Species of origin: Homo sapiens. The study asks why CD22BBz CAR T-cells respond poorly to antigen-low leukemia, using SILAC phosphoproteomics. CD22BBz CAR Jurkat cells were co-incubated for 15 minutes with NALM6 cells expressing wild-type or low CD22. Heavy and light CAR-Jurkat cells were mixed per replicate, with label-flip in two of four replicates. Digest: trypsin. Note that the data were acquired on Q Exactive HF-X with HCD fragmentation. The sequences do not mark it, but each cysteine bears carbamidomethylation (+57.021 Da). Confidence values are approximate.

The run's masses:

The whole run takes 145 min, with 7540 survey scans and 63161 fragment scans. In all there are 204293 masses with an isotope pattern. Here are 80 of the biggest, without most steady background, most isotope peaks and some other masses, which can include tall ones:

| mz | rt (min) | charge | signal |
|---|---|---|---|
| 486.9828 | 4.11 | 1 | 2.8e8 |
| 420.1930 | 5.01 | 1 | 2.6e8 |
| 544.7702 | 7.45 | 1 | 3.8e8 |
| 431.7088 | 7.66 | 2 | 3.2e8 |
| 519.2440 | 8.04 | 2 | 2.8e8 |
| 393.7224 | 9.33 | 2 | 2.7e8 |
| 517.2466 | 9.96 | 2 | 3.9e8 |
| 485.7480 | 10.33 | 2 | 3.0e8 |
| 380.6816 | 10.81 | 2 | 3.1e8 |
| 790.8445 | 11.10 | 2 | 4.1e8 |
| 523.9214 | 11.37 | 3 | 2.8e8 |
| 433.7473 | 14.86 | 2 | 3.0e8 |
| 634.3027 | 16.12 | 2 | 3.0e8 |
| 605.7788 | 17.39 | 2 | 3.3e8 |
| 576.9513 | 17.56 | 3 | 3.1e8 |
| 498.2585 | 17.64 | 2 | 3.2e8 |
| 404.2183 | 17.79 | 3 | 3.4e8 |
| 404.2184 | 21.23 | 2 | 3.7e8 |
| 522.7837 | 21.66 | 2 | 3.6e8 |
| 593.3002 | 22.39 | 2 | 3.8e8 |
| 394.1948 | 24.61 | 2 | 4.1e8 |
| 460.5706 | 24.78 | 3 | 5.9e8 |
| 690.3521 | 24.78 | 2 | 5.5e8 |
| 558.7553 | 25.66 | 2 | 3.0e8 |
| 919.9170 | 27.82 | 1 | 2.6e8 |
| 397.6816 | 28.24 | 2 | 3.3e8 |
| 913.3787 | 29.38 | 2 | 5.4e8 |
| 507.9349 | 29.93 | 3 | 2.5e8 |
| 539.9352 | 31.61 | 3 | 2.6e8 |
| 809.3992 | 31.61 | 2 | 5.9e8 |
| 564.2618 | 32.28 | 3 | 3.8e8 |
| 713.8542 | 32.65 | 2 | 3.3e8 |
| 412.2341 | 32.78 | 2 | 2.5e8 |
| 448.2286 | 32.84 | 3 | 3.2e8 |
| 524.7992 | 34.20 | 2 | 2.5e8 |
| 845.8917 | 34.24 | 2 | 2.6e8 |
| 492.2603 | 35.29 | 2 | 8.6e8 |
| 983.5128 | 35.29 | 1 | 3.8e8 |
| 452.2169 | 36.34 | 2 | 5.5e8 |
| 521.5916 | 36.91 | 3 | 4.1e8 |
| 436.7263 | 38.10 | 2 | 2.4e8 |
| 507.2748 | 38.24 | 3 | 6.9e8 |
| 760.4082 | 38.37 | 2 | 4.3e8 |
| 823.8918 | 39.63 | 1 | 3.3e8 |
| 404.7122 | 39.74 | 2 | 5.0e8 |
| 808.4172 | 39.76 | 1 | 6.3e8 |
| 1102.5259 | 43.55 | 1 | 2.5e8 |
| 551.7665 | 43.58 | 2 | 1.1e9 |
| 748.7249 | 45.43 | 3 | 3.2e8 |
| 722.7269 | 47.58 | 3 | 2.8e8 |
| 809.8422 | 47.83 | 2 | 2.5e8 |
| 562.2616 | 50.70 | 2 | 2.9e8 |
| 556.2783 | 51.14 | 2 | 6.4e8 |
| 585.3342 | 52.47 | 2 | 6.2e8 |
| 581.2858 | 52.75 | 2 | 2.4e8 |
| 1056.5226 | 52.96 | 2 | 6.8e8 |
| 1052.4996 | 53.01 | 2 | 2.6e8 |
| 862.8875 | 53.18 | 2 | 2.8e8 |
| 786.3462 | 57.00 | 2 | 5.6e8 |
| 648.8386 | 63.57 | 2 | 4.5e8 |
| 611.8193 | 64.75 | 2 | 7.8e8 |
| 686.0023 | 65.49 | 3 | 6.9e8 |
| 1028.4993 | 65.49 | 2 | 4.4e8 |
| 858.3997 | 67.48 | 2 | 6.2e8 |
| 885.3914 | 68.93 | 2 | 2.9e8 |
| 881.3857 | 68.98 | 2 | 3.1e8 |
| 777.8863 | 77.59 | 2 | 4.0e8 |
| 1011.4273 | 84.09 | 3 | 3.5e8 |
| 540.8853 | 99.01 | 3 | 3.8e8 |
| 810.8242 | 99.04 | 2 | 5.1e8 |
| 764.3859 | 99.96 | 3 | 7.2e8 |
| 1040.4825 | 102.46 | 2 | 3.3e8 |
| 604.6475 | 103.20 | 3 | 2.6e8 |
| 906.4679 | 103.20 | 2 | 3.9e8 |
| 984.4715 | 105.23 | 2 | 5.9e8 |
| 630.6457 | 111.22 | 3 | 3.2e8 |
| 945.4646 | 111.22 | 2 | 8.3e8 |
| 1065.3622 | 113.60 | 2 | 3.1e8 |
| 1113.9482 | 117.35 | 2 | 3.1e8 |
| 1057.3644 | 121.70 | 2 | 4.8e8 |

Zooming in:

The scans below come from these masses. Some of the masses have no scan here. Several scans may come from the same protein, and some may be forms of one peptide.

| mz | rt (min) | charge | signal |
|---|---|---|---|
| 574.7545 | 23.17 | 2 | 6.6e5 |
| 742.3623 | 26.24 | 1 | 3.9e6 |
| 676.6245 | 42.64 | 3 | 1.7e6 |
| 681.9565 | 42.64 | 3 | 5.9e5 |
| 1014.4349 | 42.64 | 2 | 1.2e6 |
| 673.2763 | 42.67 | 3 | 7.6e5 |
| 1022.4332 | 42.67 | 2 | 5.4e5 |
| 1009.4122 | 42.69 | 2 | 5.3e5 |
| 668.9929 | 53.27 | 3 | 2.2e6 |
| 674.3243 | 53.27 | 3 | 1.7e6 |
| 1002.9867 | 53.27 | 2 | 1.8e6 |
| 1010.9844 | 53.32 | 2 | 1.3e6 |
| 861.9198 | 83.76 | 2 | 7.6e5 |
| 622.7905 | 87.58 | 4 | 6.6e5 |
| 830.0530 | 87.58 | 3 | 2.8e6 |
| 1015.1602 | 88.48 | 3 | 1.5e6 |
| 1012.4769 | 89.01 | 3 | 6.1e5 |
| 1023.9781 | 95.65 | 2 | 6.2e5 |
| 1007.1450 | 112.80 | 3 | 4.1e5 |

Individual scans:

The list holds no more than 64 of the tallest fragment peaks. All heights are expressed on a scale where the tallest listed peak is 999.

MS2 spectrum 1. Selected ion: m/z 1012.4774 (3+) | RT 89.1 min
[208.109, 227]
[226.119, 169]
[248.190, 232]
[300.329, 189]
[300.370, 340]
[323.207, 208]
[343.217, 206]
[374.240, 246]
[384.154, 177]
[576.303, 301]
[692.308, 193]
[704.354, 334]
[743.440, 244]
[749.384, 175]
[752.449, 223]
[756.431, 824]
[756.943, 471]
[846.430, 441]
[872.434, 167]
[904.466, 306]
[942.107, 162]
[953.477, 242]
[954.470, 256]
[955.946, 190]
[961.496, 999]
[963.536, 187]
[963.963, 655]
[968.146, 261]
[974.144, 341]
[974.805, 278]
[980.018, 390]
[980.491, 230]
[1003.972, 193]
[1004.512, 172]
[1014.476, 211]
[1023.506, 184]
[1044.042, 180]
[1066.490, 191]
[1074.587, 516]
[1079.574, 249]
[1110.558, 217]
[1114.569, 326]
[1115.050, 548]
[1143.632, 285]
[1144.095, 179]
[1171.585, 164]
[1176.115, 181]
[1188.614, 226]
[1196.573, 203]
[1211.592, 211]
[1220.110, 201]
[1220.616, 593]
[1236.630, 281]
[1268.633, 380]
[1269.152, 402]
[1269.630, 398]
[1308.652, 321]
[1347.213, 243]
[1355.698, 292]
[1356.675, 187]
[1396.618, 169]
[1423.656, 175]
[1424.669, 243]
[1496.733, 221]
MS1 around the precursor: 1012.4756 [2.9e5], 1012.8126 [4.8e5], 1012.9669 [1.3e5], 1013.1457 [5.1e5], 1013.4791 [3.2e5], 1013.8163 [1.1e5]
Ion assignments: 374.240 y3 +LNK, 576.303 y5 +SD, 704.354 y6 +Q, 904.466 y8 +SL, 961.496 y9 +G, 1074.587 y10 +L, 1308.652 y12 +SM[+15.9949], 1423.656 y13 +D, 953.477 y18(2+), 1114.569 y21(2+) +PPK, 1171.585 y23(2+) +GG, 1220.110 y24(2+) +P, 1268.633 y25(2+) +P, 1066.490 b22(2+), 1211.592 y24-NH3(2+), 323.207 internal PPK, 1424.669 y13 isotope
Ranked matches: {"TGSSS[+79.9663]PPGGPPKPGSQLDSM[+15.9949]LGSLQSDLNK": "low, 50%", "TGS[+79.9663]SSPPGGPPKPGSQLDSM[+15.9949]LGSLQSDLNK": "very low, 15%", "TGSS[+79.9663]SPPGGPPKPGSQLDSM[+15.9949]LGSLQSDLNK": "very low, 10%", "T[+79.9663]GSSSPPGGPPKPGSQLDSM[+15.9949]LGSLQSDLNK": "very low, 10%"}
Source protein: Paxillin (PXN, P49023)

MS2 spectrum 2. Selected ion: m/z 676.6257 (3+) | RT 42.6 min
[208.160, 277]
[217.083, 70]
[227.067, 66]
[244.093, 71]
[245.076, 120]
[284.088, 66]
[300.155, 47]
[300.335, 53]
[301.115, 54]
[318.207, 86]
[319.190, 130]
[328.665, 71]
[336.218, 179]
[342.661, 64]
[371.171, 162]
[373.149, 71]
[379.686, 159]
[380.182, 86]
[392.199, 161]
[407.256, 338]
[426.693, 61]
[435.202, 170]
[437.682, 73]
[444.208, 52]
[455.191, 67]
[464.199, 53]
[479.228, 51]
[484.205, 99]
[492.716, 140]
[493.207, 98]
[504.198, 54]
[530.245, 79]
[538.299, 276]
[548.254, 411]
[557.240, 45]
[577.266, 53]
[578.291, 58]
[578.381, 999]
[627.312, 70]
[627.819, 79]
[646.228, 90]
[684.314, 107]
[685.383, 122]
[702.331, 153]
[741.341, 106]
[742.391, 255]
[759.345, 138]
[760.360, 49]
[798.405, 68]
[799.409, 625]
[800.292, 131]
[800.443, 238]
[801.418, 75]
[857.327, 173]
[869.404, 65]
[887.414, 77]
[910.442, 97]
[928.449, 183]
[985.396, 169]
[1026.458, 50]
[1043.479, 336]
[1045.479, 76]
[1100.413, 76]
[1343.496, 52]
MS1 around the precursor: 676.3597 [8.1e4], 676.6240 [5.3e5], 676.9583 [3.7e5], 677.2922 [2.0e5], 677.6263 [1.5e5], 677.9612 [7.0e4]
Ion assignments: 208.160 y2 +GK[+4.0251], 336.218 y3 +Q, 407.256 y4 +A, 538.299 y5 +M, 742.391 y7 +GF, 799.409 y8 +G, 928.449 y9 +E, 1043.479 y10 +D, 392.199 b4, 479.228 b5 +S, 646.228 b6 +S[+79.9663], 857.327 b9 +PGG, 985.396 b10 +Q, 1100.413 b11 +D, 1343.496 b14 +EGG, 318.207 y3-H2O, 319.190 y3-NH3, 910.442 y9-H2O, 1026.458 y10-NH3, 577.266 y11-H2O(2+), 548.254 b6-H3PO4, 702.331 b8-H3PO4, 759.345 b9-H3PO4, 380.182 b9-H3PO4(2+), 887.414 b10-H3PO4, 444.208 b10-H3PO4(2+), 217.083 internal DE-CO, 227.067 internal DE-H2O, 244.093 internal QD, 245.076 internal DE, 301.115 internal GQD, 455.191 internal PGGQD
Ranked matches: {"DGGR[+6.0201]SS[+79.9663]PGGQDEGGFMAQGK[+4.0251]": "high, 95%", "DGGR[+6.0201]S[+79.9663]SPGGQDEGGFMAQGK[+4.0251]": "very low, 5%"}
Source protein: Paxillin (PXN, P49023)

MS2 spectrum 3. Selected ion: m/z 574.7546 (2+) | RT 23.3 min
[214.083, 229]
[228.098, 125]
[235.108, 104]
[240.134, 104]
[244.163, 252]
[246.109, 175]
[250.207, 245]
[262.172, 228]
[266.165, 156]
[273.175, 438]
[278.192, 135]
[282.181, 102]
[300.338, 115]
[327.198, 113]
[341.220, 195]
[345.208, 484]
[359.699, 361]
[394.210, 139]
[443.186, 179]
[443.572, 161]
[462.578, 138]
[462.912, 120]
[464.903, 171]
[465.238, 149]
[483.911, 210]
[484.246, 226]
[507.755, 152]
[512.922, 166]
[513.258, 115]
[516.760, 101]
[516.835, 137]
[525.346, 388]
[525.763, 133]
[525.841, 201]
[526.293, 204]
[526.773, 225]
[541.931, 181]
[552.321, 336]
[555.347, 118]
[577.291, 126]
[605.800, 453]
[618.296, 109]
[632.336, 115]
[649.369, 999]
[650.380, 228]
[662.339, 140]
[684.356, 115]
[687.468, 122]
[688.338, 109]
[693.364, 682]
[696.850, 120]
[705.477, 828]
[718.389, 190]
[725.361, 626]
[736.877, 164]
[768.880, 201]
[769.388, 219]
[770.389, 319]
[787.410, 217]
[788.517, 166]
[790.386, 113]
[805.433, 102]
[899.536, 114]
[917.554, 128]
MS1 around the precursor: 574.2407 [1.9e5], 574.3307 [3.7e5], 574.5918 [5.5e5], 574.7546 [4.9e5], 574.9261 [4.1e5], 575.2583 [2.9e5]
Ion assignments: 341.220 y3 +PPK, 552.321 y6 +PGG, 649.369 y7 +P, 246.109 b3 +TGS, 632.336 y7-NH3, 718.389 y8-H3PO4, 359.699 y8-H3PO4(2+), 228.098 b3-H2O, 525.763 prec-H3PO4(2+)
Ranked matches: {"TGSSS[+79.9663]PPGGPPK": "moderate, 80%"}
Source protein: Paxillin (PXN, P49023), if the peptide is right

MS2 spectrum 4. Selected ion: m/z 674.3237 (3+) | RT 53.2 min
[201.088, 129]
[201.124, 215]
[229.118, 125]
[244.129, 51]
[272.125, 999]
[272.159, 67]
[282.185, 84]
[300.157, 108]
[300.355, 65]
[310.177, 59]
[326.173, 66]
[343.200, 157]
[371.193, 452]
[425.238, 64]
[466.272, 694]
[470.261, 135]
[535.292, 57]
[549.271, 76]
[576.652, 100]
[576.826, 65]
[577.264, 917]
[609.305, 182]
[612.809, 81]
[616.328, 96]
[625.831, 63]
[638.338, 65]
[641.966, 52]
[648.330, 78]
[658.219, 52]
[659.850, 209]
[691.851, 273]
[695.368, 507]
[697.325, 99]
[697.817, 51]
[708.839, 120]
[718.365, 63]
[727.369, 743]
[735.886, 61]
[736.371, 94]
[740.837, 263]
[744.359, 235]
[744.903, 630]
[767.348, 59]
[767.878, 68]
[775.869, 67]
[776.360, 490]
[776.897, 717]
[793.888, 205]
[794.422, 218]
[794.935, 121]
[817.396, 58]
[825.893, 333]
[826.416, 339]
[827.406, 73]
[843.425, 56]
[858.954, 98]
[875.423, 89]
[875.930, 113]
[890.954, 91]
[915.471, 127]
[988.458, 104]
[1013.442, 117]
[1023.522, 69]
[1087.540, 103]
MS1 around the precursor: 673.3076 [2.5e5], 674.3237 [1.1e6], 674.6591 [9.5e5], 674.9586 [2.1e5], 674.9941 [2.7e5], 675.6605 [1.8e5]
Ion assignments: 282.185 y2 +TR[+6.0201], 466.272 y4 +PS, 1013.442 y9, 697.325 y12(2+) +AM[+15.9949]R[+6.0201], 740.837 y13(2+) +S, 776.360 y14(2+) +A, 825.893 y15(2+) +V, 875.423 y16(2+) +V, 272.125 b3 +AAE, 371.193 b4 +V, 470.261 b5 +V, 535.292 y5-H3PO4, 915.471 y9-H3PO4, 612.809 y11-H3PO4(2+), 648.330 y12-H3PO4(2+), 691.851 y13-H3PO4(2+), 708.839 y13-CH4SO(2+), 727.369 y14-H3PO4(2+), 744.359 y14-CH4SO(2+), 767.348 y14-H2O(2+), 776.897 y15-H3PO4(2+), 793.888 y15-CH4SO(2+), 843.425 y16-CH4SO(2+), 890.954 y17-H3PO4(2+), 244.129 a3, 343.200 a4, 201.088 internal AE, 201.124 internal EV-CO, 229.118 internal EV, 300.157 internal AEV, 875.930 y16(2+) isotope
Ranked matches: {"AAEVVASAM[+15.9949]R[+6.0201]PGPES[+79.9663]PSTR[+6.0201]": "very high, 99%"}
Source protein: Isoform 2 of AP-4 complex accessory subunit Tepsin (TEPSIN, Q96N21-2)

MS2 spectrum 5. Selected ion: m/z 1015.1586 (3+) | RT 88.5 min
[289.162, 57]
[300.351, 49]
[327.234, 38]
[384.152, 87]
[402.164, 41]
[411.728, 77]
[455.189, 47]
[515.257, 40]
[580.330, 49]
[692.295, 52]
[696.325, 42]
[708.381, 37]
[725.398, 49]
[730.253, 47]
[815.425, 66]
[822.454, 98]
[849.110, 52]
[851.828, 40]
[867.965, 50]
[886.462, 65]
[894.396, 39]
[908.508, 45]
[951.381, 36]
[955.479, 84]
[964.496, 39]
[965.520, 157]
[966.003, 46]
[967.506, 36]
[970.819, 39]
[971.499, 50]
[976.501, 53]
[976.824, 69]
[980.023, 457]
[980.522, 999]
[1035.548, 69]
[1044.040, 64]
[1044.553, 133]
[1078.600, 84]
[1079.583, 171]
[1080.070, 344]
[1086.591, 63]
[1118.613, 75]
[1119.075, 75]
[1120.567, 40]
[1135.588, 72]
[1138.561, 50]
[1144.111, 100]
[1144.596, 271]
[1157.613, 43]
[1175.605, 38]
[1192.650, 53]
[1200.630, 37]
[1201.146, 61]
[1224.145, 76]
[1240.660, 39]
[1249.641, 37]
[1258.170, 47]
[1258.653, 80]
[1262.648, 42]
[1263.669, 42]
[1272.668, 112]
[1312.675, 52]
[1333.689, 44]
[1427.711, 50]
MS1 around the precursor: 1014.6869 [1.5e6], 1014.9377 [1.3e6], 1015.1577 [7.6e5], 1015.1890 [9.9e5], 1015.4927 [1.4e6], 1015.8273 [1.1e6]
Ion assignments: 580.330 y5, 708.381 y6 +Q, 908.508 y8 +SL, 965.520 y9 +G, 1078.600 y10 +L, 1312.675 y12 +SM[+15.9949], 1427.711 y13 +D, 955.479 y18(2+), 1175.605 y23(2+), 1224.145 y24(2+) +P, 1272.668 y25(2+) +P, 1263.669 y25-H2O(2+), 402.164 b5-H3PO4
Ranked matches: {"TGSSS[+79.9663]PPGGPPK[+4.0251]PGSQLDSM[+15.9949]LGSLQSDLNK[+4.0251]": "low, 55%", "TGSS[+79.9663]SPPGGPPK[+4.0251]PGSQLDSM[+15.9949]LGSLQSDLNK[+4.0251]": "very low, 15%", "TGS[+79.9663]SSPPGGPPK[+4.0251]PGSQLDSM[+15.9949]LGSLQSDLNK[+4.0251]": "very low, 10%", "T[+79.9663]GSSSPPGGPPK[+4.0251]PGSQLDSM[+15.9949]LGSLQSDLNK[+4.0251]": "very low, 5%"}
Source protein: Paxillin (PXN, P49023)

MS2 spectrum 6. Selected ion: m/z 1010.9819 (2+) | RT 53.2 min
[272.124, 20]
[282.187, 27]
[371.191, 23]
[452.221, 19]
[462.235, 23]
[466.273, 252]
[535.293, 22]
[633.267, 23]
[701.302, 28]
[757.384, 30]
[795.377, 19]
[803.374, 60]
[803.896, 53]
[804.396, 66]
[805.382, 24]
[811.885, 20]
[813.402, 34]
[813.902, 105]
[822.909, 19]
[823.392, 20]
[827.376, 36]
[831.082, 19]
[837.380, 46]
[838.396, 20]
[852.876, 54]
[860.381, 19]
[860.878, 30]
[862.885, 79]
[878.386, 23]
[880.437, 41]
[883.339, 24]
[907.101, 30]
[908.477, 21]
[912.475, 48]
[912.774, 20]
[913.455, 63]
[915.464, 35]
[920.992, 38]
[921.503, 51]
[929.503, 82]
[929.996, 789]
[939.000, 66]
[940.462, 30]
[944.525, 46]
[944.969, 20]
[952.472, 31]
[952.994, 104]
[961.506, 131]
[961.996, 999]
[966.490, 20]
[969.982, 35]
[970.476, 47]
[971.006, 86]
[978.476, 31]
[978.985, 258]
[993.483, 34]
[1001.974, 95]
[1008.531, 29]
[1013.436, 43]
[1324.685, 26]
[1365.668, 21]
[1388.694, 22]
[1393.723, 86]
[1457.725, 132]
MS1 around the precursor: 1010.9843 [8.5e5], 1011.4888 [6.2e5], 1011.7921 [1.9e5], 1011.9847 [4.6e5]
Same neutral mass as scan 4, at another charge and at about the same time. Shared peaks include scan 4's b3, b4, y2, y4 and y9.
Ion assignments: 282.187 y2 +TR[+6.0201], 466.273 y4 +PS, 633.267 y5 +S[+79.9663], 1013.436 y9, 272.124 b3 +AAE, 371.191 b4 +V, 1008.531 b10, 1388.694 b14, 535.293 y5-H3PO4, 915.464 y9-H3PO4, 944.525 b10-CH4SO, 1457.725 b15-H3PO4, 961.996 prec-H3PO4(2+), 978.985 prec-CH4SO(2+), 1001.974 prec-H2O(2+)
Ranked matches: {"AAEVVASAM[+15.9949]R[+6.0201]PGPES[+79.9663]PSTR[+6.0201]": "moderate, 75%"}
Source protein: Isoform 2 of AP-4 complex accessory subunit Tepsin (TEPSIN, Q96N21-2), if the peptide is right

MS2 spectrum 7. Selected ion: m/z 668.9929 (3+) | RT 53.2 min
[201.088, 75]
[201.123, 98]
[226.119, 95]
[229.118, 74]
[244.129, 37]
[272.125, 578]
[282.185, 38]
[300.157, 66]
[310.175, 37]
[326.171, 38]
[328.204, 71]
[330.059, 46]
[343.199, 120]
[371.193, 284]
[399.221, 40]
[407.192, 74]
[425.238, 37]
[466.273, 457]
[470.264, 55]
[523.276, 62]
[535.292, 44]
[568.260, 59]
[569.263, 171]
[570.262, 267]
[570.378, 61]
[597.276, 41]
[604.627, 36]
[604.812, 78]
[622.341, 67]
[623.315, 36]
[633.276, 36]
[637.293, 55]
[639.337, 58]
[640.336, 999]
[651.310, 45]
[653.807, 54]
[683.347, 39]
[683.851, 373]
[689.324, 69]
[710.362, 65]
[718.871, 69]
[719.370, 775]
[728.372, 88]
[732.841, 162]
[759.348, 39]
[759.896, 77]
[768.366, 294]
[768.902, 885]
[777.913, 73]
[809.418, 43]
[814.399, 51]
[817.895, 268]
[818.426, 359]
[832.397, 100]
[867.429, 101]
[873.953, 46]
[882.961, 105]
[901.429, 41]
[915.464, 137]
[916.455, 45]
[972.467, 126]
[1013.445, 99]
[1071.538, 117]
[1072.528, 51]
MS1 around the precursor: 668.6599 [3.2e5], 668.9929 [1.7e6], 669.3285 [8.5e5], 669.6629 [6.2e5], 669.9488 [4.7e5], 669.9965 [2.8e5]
Against scan 4, the neutral mass is about 15.99 Da lighter. Recurring here: that scan's b3, b4, b5, y2, y4 and y9. Moved by the same mass, divided by the ion's charge: that scan's y12(2+) to 689.324, y13(2+) to 732.841, y14(2+) to 768.366, y15(2+) to 817.895, y16(2+) to 867.429.
Ion assignments: 282.185 y2 +TR[+6.0201], 466.273 y4 +PS, 633.276 y5 +S[+79.9663], 1013.445 y9, 653.807 y11(2+) +MR[+6.0201], 689.324 y12(2+) +A, 732.841 y13(2+) +S, 768.366 y14(2+) +A, 817.895 y15(2+) +V, 867.429 y16(2+) +V, 272.125 b3 +AAE, 371.193 b4 +V, 470.264 b5 +V, 622.341 b13(2+), 535.292 y5-H3PO4, 915.464 y9-H3PO4, 604.812 y11-H3PO4(2+), 640.336 y12-H3PO4(2+), 683.851 y13-H3PO4(2+), 719.370 y14-H3PO4(2+), 759.348 y14-H2O(2+), 768.902 y15-H3PO4(2+), 882.961 y17-H3PO4(2+), 244.129 a3, 343.199 a4, 201.088 internal AE, 201.123 internal EV-CO, 229.118 internal EV, 300.157 internal AEV
Ranked matches: {"AAEVVASAMR[+6.0201]PGPES[+79.9663]PSTR[+6.0201]": "very high, 99%"}
Source protein: Isoform 2 of AP-4 complex accessory subunit Tepsin (TEPSIN, Q96N21-2)

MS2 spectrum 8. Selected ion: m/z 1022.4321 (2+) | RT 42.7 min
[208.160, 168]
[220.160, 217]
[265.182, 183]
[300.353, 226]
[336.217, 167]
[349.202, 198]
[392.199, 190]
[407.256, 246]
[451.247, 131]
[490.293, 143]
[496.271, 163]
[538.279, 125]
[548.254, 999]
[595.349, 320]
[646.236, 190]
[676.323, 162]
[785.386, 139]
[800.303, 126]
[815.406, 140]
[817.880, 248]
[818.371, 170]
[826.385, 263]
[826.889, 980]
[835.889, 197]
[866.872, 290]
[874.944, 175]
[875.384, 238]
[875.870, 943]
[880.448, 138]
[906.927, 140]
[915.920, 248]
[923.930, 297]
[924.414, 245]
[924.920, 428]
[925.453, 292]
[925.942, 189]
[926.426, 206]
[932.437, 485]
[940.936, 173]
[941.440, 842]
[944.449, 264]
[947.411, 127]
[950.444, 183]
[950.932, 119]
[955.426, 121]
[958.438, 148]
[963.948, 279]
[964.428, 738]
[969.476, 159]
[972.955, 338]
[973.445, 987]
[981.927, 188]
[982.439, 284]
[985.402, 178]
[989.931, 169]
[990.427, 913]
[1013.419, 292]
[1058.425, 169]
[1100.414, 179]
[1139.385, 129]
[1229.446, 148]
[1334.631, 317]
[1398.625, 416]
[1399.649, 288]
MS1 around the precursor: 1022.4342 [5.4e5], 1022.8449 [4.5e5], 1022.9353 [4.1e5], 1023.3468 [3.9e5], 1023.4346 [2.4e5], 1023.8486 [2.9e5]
Against scan 2, the neutral mass is about 15.99 Da heavier. The peaks in common include scan 2's b4, b6, b10, b11, y2, y3 and y4. Shifted by that mass: scan 2's y8 to 815.406, y9 to 944.449.
Ion assignments: 208.160 y2 +GK[+4.0251], 336.217 y3 +Q, 407.256 y4 +A, 815.406 y8, 944.449 y9 +E, 1398.625 y14, 392.199 b4, 646.236 b6 +SS[+79.9663], 800.303 b8 +PG, 985.402 b10 +GQ, 1100.414 b11 +D, 1229.446 b12 +E, 490.293 y5-CH4SO, 880.448 y9-CH4SO, 926.426 y9-H2O, 1334.631 y14-CH4SO, 915.920 y19-H3PO4(2+), 548.254 b6-H3PO4, 973.445 prec-H3PO4(2+), 990.427 prec-CH4SO(2+), 1013.419 prec-H2O(2+)
Ranked matches: {"DGGR[+6.0201]SS[+79.9663]PGGQDEGGFM[+15.9949]AQGK[+4.0251]": "high, 85%", "DGGR[+6.0201]S[+79.9663]SPGGQDEGGFM[+15.9949]AQGK[+4.0251]": "very low, 15%"}
Source protein: Paxillin (PXN, P49023)

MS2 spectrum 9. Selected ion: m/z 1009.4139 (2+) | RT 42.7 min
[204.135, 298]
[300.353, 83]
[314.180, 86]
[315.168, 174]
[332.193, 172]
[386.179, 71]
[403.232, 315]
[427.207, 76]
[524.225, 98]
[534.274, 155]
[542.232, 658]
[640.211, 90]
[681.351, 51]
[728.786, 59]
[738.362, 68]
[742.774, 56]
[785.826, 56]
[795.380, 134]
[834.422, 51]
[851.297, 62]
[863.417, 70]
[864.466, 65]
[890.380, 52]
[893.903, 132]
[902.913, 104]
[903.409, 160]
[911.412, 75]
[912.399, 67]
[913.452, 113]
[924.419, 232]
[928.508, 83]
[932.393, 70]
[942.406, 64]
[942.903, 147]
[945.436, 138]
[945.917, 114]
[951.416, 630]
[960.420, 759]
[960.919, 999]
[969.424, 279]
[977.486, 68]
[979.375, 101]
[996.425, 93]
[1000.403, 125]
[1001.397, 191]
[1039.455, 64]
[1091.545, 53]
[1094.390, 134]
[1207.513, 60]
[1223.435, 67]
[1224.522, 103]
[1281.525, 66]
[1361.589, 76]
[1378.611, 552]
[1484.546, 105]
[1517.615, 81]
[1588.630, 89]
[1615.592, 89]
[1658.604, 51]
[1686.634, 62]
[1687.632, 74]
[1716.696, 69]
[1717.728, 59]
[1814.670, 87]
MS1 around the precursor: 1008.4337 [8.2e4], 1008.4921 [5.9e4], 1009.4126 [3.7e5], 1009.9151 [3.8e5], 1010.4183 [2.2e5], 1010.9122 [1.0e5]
Ion assignments: 204.135 y2 +GK, 332.193 y3 +Q, 403.232 y4 +A, 534.274 y5 +M, 681.351 y6 +F, 738.362 y7 +G, 795.380 y8 +G, 924.419 y9 +E, 1039.455 y10 +D, 1224.522 y12 +GQ, 1378.611 y14 +PG, 386.179 b4, 640.211 b6 +SS[+79.9663], 851.297 b9 +PGG, 979.375 b10 +Q, 1094.390 b11 +D, 1223.435 b12 +E, 1484.546 b15 +GGF, 742.774 b15(2+), 1615.592 b16 +M, 1686.634 b17 +A, 1814.670 b18 +Q, 314.180 y3-H2O, 315.168 y3-NH3, 1207.513 y12-NH3, 1361.589 y14-NH3, 902.913 y19-H3PO4(2+), 942.903 y19-H2O(2+), 542.232 b6-H3PO4, 996.425 b11-H3PO4, 1517.615 b16-H3PO4, 1588.630 b17-H3PO4, 1716.696 b18-H3PO4, 960.420 prec-H3PO4(2+), 1000.403 prec-H2O(2+), 903.409 y19-H3PO4(2+) isotope, 960.919 prec-H3PO4(2+) isotope, 1687.632 b17 isotope
Ranked matches: {"DGGRSS[+79.9663]PGGQDEGGFMAQGK": "high, 90%", "DGGRS[+79.9663]SPGGQDEGGFMAQGK": "very low, 10%"}
Source protein: Paxillin (PXN, P49023)

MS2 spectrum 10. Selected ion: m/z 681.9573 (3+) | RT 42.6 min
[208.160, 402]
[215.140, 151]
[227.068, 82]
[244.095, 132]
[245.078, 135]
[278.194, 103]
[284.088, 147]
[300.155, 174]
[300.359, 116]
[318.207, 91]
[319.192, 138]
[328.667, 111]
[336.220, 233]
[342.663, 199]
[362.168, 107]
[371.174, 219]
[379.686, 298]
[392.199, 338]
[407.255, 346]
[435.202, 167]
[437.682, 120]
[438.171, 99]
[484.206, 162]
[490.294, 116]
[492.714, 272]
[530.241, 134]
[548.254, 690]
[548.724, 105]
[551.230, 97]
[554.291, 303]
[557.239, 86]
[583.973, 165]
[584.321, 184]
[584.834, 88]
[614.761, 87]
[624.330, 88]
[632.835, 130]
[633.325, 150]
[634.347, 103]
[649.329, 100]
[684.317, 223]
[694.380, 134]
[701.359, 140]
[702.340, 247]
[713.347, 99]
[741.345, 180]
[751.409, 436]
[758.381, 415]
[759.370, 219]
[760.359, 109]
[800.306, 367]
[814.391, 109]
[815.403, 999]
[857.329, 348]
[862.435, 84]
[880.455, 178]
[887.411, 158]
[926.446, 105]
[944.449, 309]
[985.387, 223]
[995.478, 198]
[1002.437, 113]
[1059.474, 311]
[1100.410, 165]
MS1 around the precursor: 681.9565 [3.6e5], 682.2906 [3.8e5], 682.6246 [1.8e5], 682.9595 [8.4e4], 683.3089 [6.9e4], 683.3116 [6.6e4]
The same neutral mass as scan 8, in a different charge state and at about the same time. Shared peaks include that scan's b8, b10, b11, y2, y3, y4, y8 and y9.
Ion assignments: 208.160 y2 +GK[+4.0251], 336.220 y3 +Q, 407.255 y4 +A, 554.291 y5 +M[+15.9949], 701.359 y6 +F, 758.381 y7 +G, 815.403 y8 +G, 944.449 y9 +E, 1059.474 y10 +D, 530.241 y10(2+), 392.199 b4, 800.306 b8, 857.329 b9 +G, 985.387 b10 +Q, 1100.410 b11 +D, 318.207 y3-H2O, 319.192 y3-NH3, 490.294 y5-CH4SO, 694.380 y7-CH4SO, 751.409 y8-CH4SO, 995.478 y10-CH4SO, 548.254 b6-H3PO4, 887.411 b10-H3PO4, 1002.437 b11-H3PO4, 227.068 internal DE-H2O, 244.095 internal QD, 245.078 internal DE
Ranked matches: {"DGGR[+6.0201]SS[+79.9663]PGGQDEGGFM[+15.9949]AQGK[+4.0251]": "moderate, 75%", "DGGR[+6.0201]S[+79.9663]SPGGQDEGGFM[+15.9949]AQGK[+4.0251]": "very low, 20%"}
Source protein: Paxillin (PXN, P49023)

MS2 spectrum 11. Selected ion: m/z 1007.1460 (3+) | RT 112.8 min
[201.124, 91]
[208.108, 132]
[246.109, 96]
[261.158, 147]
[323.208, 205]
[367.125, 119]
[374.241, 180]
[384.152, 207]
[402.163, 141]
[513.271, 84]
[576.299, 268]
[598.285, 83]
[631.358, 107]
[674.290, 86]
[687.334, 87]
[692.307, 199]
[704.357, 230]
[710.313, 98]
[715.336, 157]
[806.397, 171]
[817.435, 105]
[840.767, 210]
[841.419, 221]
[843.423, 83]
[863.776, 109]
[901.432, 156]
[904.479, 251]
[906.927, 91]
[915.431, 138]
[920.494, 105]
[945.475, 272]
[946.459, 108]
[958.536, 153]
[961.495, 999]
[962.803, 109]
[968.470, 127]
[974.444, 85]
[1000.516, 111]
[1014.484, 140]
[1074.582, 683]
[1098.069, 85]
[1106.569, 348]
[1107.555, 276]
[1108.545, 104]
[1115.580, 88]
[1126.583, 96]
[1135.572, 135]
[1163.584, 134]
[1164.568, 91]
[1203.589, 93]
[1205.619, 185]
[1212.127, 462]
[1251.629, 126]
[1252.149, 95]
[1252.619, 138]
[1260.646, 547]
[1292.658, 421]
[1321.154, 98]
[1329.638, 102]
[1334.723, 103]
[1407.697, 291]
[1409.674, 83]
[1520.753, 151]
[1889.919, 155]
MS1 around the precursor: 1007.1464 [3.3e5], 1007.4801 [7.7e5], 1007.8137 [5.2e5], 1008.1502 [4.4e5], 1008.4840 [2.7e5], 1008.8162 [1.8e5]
Ion assignments: 261.158 y2 +NK, 374.241 y3 +L, 576.299 y5 +SD, 704.357 y6 +Q, 817.435 y7 +L, 904.479 y8 +S, 961.495 y9 +G, 1074.582 y10 +L, 1205.619 y11 +M, 1292.658 y12 +S, 1407.697 y13 +D, 1520.753 y14 +L, 1889.919 y18, 945.475 y18(2+), 1106.569 y21(2+) +PPK, 1163.584 y23(2+) +GG, 1212.127 y24(2+) +P, 1260.646 y25(2+) +P, 246.109 b3 +TGS, 687.334 y6-NH3, 1000.516 y19-H2O(2+), 1098.069 y21-NH3(2+), 1126.583 y22-NH3(2+), 1203.589 y24-NH3(2+), 1251.629 y25-H2O(2+), 1252.149 y25-NH3(2+), 402.163 b5-H3PO4, 710.313 b9-H3PO4, 201.124 internal SL, 323.208 internal PPK, 598.285 internal PGSQLD
Ranked matches: {"TGSSS[+79.9663]PPGGPPKPGSQLDSMLGSLQSDLNK": "moderate, 70%", "TGSS[+79.9663]SPPGGPPKPGSQLDSMLGSLQSDLNK": "very low, 25%"}
Source protein: Paxillin (PXN, P49023)

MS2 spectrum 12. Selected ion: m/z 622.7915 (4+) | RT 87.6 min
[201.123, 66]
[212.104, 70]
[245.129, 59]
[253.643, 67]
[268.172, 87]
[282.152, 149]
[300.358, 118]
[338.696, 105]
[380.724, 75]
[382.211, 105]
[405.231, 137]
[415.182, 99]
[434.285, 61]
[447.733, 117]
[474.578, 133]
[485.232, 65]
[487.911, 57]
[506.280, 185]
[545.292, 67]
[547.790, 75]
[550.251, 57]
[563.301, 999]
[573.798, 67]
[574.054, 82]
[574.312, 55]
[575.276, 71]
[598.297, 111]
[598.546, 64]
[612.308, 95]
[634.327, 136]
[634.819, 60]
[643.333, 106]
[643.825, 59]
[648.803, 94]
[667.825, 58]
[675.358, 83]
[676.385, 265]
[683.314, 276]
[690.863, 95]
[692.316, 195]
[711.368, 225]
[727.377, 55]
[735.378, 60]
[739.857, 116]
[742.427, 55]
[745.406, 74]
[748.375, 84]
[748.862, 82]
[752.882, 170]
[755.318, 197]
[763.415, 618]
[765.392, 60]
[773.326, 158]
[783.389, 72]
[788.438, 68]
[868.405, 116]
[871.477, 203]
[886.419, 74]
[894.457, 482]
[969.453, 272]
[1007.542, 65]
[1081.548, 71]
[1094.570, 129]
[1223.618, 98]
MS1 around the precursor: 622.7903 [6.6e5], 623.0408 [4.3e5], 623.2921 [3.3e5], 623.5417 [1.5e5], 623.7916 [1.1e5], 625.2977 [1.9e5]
Ion assignments: 268.172 y2 +SR[+6.0201], 405.231 y3 +H, 506.280 y4 +T, 253.643 y4(2+), 563.301 y5 +G, 282.152 y5(2+), 676.385 y6 +L, 338.696 y6(2+), 763.415 y7 +S, 382.211 y7(2+), 894.457 y8 +M, 447.733 y8(2+), 1007.542 y9 +I, 1094.570 y10 +S, 547.790 y10(2+), 1223.618 y11 +E, 612.308 y11(2+), 711.368 y13(2+) +PT, 474.578 y13(3+), 773.326 b7, 886.419 b8 +L, 245.129 y4-NH3(2+), 545.292 y5-H2O, 745.406 y7-H2O, 752.882 y14-H3PO4(2+), 675.358 b7-H3PO4, 755.318 b7-H2O, 788.438 b8-H3PO4, 868.405 b8-H2O, 969.453 b9-H3PO4, 485.232 b9-H3PO4(2+), 648.803 b12-H3PO4(2+), 692.316 b13-H3PO4(2+), 748.862 b14-H3PO4(2+), 598.297 prec-H3PO4(4+), 201.123 internal SL, 415.182 internal PTES, 598.546 prec-H3PO4(4+) isotope
Ranked matches: {"GELR[+6.0201]S[+79.9663]GSLT[+79.9663]PTESIMSLGTHSR[+6.0201]": "high, 95%"}
Source protein: Trafficking kinesin-binding protein 1 (TRAK1, Q9UPV9)

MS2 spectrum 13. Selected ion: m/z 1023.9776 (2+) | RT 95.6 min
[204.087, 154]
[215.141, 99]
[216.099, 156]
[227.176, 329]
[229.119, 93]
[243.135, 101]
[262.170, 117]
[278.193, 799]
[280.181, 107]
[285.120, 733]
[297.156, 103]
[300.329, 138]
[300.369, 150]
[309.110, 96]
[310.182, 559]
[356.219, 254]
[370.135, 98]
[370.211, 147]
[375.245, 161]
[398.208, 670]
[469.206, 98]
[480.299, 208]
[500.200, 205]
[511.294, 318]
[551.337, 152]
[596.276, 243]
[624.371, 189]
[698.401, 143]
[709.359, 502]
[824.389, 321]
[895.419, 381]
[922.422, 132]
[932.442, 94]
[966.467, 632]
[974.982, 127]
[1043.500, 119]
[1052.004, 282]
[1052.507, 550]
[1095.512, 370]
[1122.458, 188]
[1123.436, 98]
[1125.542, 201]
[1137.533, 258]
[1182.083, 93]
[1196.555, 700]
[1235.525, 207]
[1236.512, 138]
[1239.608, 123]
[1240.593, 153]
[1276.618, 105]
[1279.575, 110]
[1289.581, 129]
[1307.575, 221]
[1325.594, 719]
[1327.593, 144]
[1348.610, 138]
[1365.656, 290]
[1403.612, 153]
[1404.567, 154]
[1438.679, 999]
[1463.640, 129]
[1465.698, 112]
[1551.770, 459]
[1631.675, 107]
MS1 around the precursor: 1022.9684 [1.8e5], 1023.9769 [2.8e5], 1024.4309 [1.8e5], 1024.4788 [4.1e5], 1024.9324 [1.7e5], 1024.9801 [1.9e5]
Ion assignments: 310.182 y2 +ER[+6.0201], 596.276 y5 +GND, 709.359 y6 +L, 824.389 y7 +D, 895.419 y8 +A, 966.467 y9 +A, 1095.512 y10 +E, 1196.555 y11 +T, 1325.594 y12 +E, 1438.679 y13 +L, 1551.770 y14 +I, 216.099 b2 +TN, 1307.575 y12-H2O, 285.120 b3-H3PO4, 398.208 b4-H3PO4, 511.294 b5-H3PO4, 624.371 b6-H3PO4, 974.982 prec-H3PO4(2+), 215.141 internal LE-CO, 227.176 internal II, 229.119 internal DL, 243.135 internal LE, 356.219 internal ILE
Ranked matches: {"TNS[+79.9663]IILETEAADLGNDER[+6.0201]": "high, 95%", "T[+79.9663]NSIILETEAADLGNDER[+6.0201]": "very low, 5%"}
Source protein: Trafficking kinesin-binding protein 1 (TRAK1, Q9UPV9)

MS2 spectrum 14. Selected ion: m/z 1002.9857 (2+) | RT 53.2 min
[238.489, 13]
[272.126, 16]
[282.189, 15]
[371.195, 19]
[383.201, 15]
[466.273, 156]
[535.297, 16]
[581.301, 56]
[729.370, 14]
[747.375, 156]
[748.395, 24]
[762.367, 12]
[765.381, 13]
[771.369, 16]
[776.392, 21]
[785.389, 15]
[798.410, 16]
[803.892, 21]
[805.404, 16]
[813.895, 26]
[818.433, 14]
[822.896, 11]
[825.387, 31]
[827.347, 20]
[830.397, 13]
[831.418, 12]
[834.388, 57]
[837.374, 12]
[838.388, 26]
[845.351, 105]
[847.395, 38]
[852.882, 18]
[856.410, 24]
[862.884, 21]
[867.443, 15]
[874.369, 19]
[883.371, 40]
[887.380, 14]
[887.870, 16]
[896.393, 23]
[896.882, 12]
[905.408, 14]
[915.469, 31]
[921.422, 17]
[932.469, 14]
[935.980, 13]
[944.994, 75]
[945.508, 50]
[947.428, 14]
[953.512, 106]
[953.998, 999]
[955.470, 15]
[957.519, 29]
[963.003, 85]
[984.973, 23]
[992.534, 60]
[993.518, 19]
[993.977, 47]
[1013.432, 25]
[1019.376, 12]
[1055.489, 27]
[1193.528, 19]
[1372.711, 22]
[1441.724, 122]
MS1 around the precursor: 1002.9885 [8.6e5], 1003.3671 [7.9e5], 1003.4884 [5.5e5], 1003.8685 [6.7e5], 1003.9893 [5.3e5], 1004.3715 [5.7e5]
The same neutral mass as scan 7, at another charge and at about the same time. The peaks in common include scan 7's b3, b4, y2, y4, y9 and y16(2+).
Ion assignments: 282.189 y2 +TR[+6.0201], 466.273 y4 +PS, 1013.432 y9, 867.443 y16(2+), 272.126 b3 +AAE, 371.195 b4 +V, 992.534 b10, 1372.711 b14, 535.297 y5-H3PO4, 915.469 y9-H3PO4, 818.433 y16-H3PO4(2+), 1441.724 b15-H3PO4, 953.998 prec-H3PO4(2+), 993.977 prec-H2O(2+)
Ranked matches: {"AAEVVASAMR[+6.0201]PGPES[+79.9663]PSTR[+6.0201]": "moderate, 80%"}
Source protein: Isoform 2 of AP-4 complex accessory subunit Tepsin (TEPSIN, Q96N21-2), if the peptide is right

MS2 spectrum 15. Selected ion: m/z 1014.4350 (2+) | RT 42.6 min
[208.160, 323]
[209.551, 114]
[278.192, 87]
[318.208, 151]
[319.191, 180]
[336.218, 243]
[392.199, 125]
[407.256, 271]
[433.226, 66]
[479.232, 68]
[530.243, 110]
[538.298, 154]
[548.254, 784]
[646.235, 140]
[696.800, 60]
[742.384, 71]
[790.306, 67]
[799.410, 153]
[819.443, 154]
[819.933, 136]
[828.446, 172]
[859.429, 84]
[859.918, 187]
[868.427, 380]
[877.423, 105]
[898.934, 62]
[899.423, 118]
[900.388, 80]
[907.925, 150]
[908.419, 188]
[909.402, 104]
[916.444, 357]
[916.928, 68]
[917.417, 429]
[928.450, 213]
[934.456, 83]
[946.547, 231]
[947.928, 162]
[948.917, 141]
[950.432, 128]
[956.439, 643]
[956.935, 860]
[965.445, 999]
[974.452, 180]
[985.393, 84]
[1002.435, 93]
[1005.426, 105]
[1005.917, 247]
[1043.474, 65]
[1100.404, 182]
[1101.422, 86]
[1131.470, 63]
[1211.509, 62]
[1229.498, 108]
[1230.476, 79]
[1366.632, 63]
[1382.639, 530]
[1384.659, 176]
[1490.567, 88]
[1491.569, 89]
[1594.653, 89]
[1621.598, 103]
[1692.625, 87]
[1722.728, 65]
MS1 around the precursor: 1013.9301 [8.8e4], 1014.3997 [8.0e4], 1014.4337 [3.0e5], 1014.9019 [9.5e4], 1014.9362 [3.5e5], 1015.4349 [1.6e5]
The same neutral mass as scan 2, in a different charge state and at about the same time. Shared peaks include that scan's y2, y3, y4, y5, y7, y8, y9 and y10.
Ion assignments: 208.160 y2 +GK[+4.0251], 336.218 y3 +Q, 407.256 y4 +A, 538.298 y5 +M, 742.384 y7 +GF, 799.410 y8 +G, 928.450 y9 +E, 1043.474 y10 +D, 1382.639 y14, 956.935 y19(2+), 392.199 b4, 479.232 b5 +S, 646.235 b6 +S[+79.9663], 985.393 b10, 1100.404 b11 +D, 1490.567 b15, 1621.598 b16 +M, 1692.625 b17 +A, 318.208 y3-H2O, 319.191 y3-NH3, 907.925 y19-H3PO4(2+), 947.928 y19-H2O(2+), 548.254 b6-H3PO4, 1002.435 b11-H3PO4, 1131.470 b12-H3PO4, 696.800 b15-H3PO4(2+), 1594.653 b17-H3PO4, 1722.728 b18-H3PO4, 965.445 prec-H3PO4(2+), 1005.426 prec-H2O(2+), 1005.917 prec-NH3(2+), 908.419 y19-H3PO4(2+) isotope, 1491.569 b15 isotope
Ranked matches: {"DGGR[+6.0201]SS[+79.9663]PGGQDEGGFMAQGK[+4.0251]": "very high, 98%"}
Source protein: Paxillin (PXN, P49023)

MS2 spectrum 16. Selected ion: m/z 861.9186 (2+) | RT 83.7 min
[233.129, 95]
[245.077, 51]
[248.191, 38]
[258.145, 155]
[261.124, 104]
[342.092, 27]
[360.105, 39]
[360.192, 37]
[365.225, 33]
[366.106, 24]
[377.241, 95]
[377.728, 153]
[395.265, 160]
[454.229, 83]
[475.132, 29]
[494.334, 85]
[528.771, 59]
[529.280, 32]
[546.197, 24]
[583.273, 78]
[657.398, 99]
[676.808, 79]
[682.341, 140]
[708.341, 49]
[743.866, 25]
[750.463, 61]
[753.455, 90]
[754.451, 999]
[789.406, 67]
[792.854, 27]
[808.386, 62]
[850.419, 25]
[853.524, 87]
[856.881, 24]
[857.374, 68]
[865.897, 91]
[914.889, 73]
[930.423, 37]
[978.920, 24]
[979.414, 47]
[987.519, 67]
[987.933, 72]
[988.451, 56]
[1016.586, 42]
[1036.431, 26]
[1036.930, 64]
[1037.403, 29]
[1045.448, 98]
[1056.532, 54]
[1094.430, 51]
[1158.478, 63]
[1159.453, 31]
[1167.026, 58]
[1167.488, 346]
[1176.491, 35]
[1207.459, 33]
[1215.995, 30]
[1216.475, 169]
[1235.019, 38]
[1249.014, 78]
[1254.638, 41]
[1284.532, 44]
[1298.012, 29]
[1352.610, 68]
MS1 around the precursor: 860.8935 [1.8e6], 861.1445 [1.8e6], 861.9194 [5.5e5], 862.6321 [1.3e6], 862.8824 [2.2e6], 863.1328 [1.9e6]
Ion assignments: 789.406 y6, 987.519 y8 +PT, 1352.610 y11 +PTS[+79.9663], 676.808 y11(2+), 258.145 b3 +SGI, 1056.532 y9-H3PO4, 528.771 y9-H3PO4(2+), 1254.638 y11-H3PO4
Ranked matches: {"SGIIPTS[+79.9663]PTPYTYNK[+4.0251]": "moderate, 75%"}
Source protein: MAP kinase-activated protein kinase 5 (MAPKAPK5, Q8IW41), if the peptide is right

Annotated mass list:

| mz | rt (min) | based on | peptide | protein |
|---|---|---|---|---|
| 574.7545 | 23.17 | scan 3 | TGSSS[+79.9663]PPGGPPK (uncertain) | PXN, if the peptide is right |
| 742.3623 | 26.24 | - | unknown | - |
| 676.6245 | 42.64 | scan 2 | DGGR[+6.0201]SS[+79.9663]PGGQDEGGFMAQGK[+4.0251] (site uncertain) | PXN |
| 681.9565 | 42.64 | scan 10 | DGGR[+6.0201]SS[+79.9663]PGGQDEGGFM[+15.9949]AQGK[+4.0251] (site uncertain) | PXN |
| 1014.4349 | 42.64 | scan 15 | DGGR[+6.0201]SS[+79.9663]PGGQDEGGFMAQGK[+4.0251] | PXN |
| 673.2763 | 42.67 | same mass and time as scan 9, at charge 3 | DGGRSS[+79.9663]PGGQDEGGFMAQGK (site uncertain) | PXN |
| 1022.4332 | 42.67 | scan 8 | DGGR[+6.0201]SS[+79.9663]PGGQDEGGFM[+15.9949]AQGK[+4.0251] (site uncertain) | PXN |
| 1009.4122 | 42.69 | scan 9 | DGGRSS[+79.9663]PGGQDEGGFMAQGK (site uncertain) | PXN |
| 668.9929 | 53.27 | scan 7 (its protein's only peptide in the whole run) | AAEVVASAMR[+6.0201]PGPES[+79.9663]PSTR[+6.0201] | TEPSIN (rests on one peptide) |
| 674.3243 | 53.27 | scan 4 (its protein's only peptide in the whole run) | AAEVVASAM[+15.9949]R[+6.0201]PGPES[+79.9663]PSTR[+6.0201] | TEPSIN (rests on one peptide) |
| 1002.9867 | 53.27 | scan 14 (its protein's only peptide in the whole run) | AAEVVASAMR[+6.0201]PGPES[+79.9663]PSTR[+6.0201] (uncertain) | TEPSIN, if the peptide is right (rests on one peptide) |
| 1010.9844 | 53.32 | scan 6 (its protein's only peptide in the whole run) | AAEVVASAM[+15.9949]R[+6.0201]PGPES[+79.9663]PSTR[+6.0201] (uncertain) | TEPSIN, if the peptide is right (rests on one peptide) |
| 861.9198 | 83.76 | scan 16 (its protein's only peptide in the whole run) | SGIIPTS[+79.9663]PTPYTYNK[+4.0251] (uncertain) | MAPKAPK5, if the peptide is right (rests on one peptide) |
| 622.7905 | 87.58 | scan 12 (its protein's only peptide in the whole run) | GELR[+6.0201]S[+79.9663]GSLT[+79.9663]PTESIMSLGTHSR[+6.0201] | TRAK1 (rests on one peptide) |
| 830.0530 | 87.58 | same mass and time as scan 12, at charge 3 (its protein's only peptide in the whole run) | GELR[+6.0201]S[+79.9663]GSLT[+79.9663]PTESIMSLGTHSR[+6.0201] | TRAK1 (rests on one peptide) |
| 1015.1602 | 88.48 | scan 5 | TGSSS[+79.9663]PPGGPPK[+4.0251]PGSQLDSM[+15.9949]LGSLQSDLNK[+4.0251] (site uncertain) | PXN |
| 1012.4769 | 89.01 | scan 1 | TGSSS[+79.9663]PPGGPPKPGSQLDSM[+15.9949]LGSLQSDLNK (site uncertain) | PXN |
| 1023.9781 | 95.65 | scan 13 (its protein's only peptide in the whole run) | TNS[+79.9663]IILETEAADLGNDER[+6.0201] (site uncertain) | TRAK1 (rests on one peptide) |
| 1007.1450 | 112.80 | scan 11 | TGSSS[+79.9663]PPGGPPKPGSQLDSMLGSLQSDLNK (site uncertain) | PXN |

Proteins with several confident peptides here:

- Scans 1, 2, 5, 8, 9, 10, 11 and 15: 2 peptides of Paxillin (PXN, P49023). These scans cover residues 298-347 of its 591 residues. Scan 3 may belong here too.
- Scans 12 and 13: 2 peptides of Trafficking kinesin-binding protein 1 (TRAK1, Q9UPV9). These scans cover residues 463-480 and 531-552 of its 953 residues.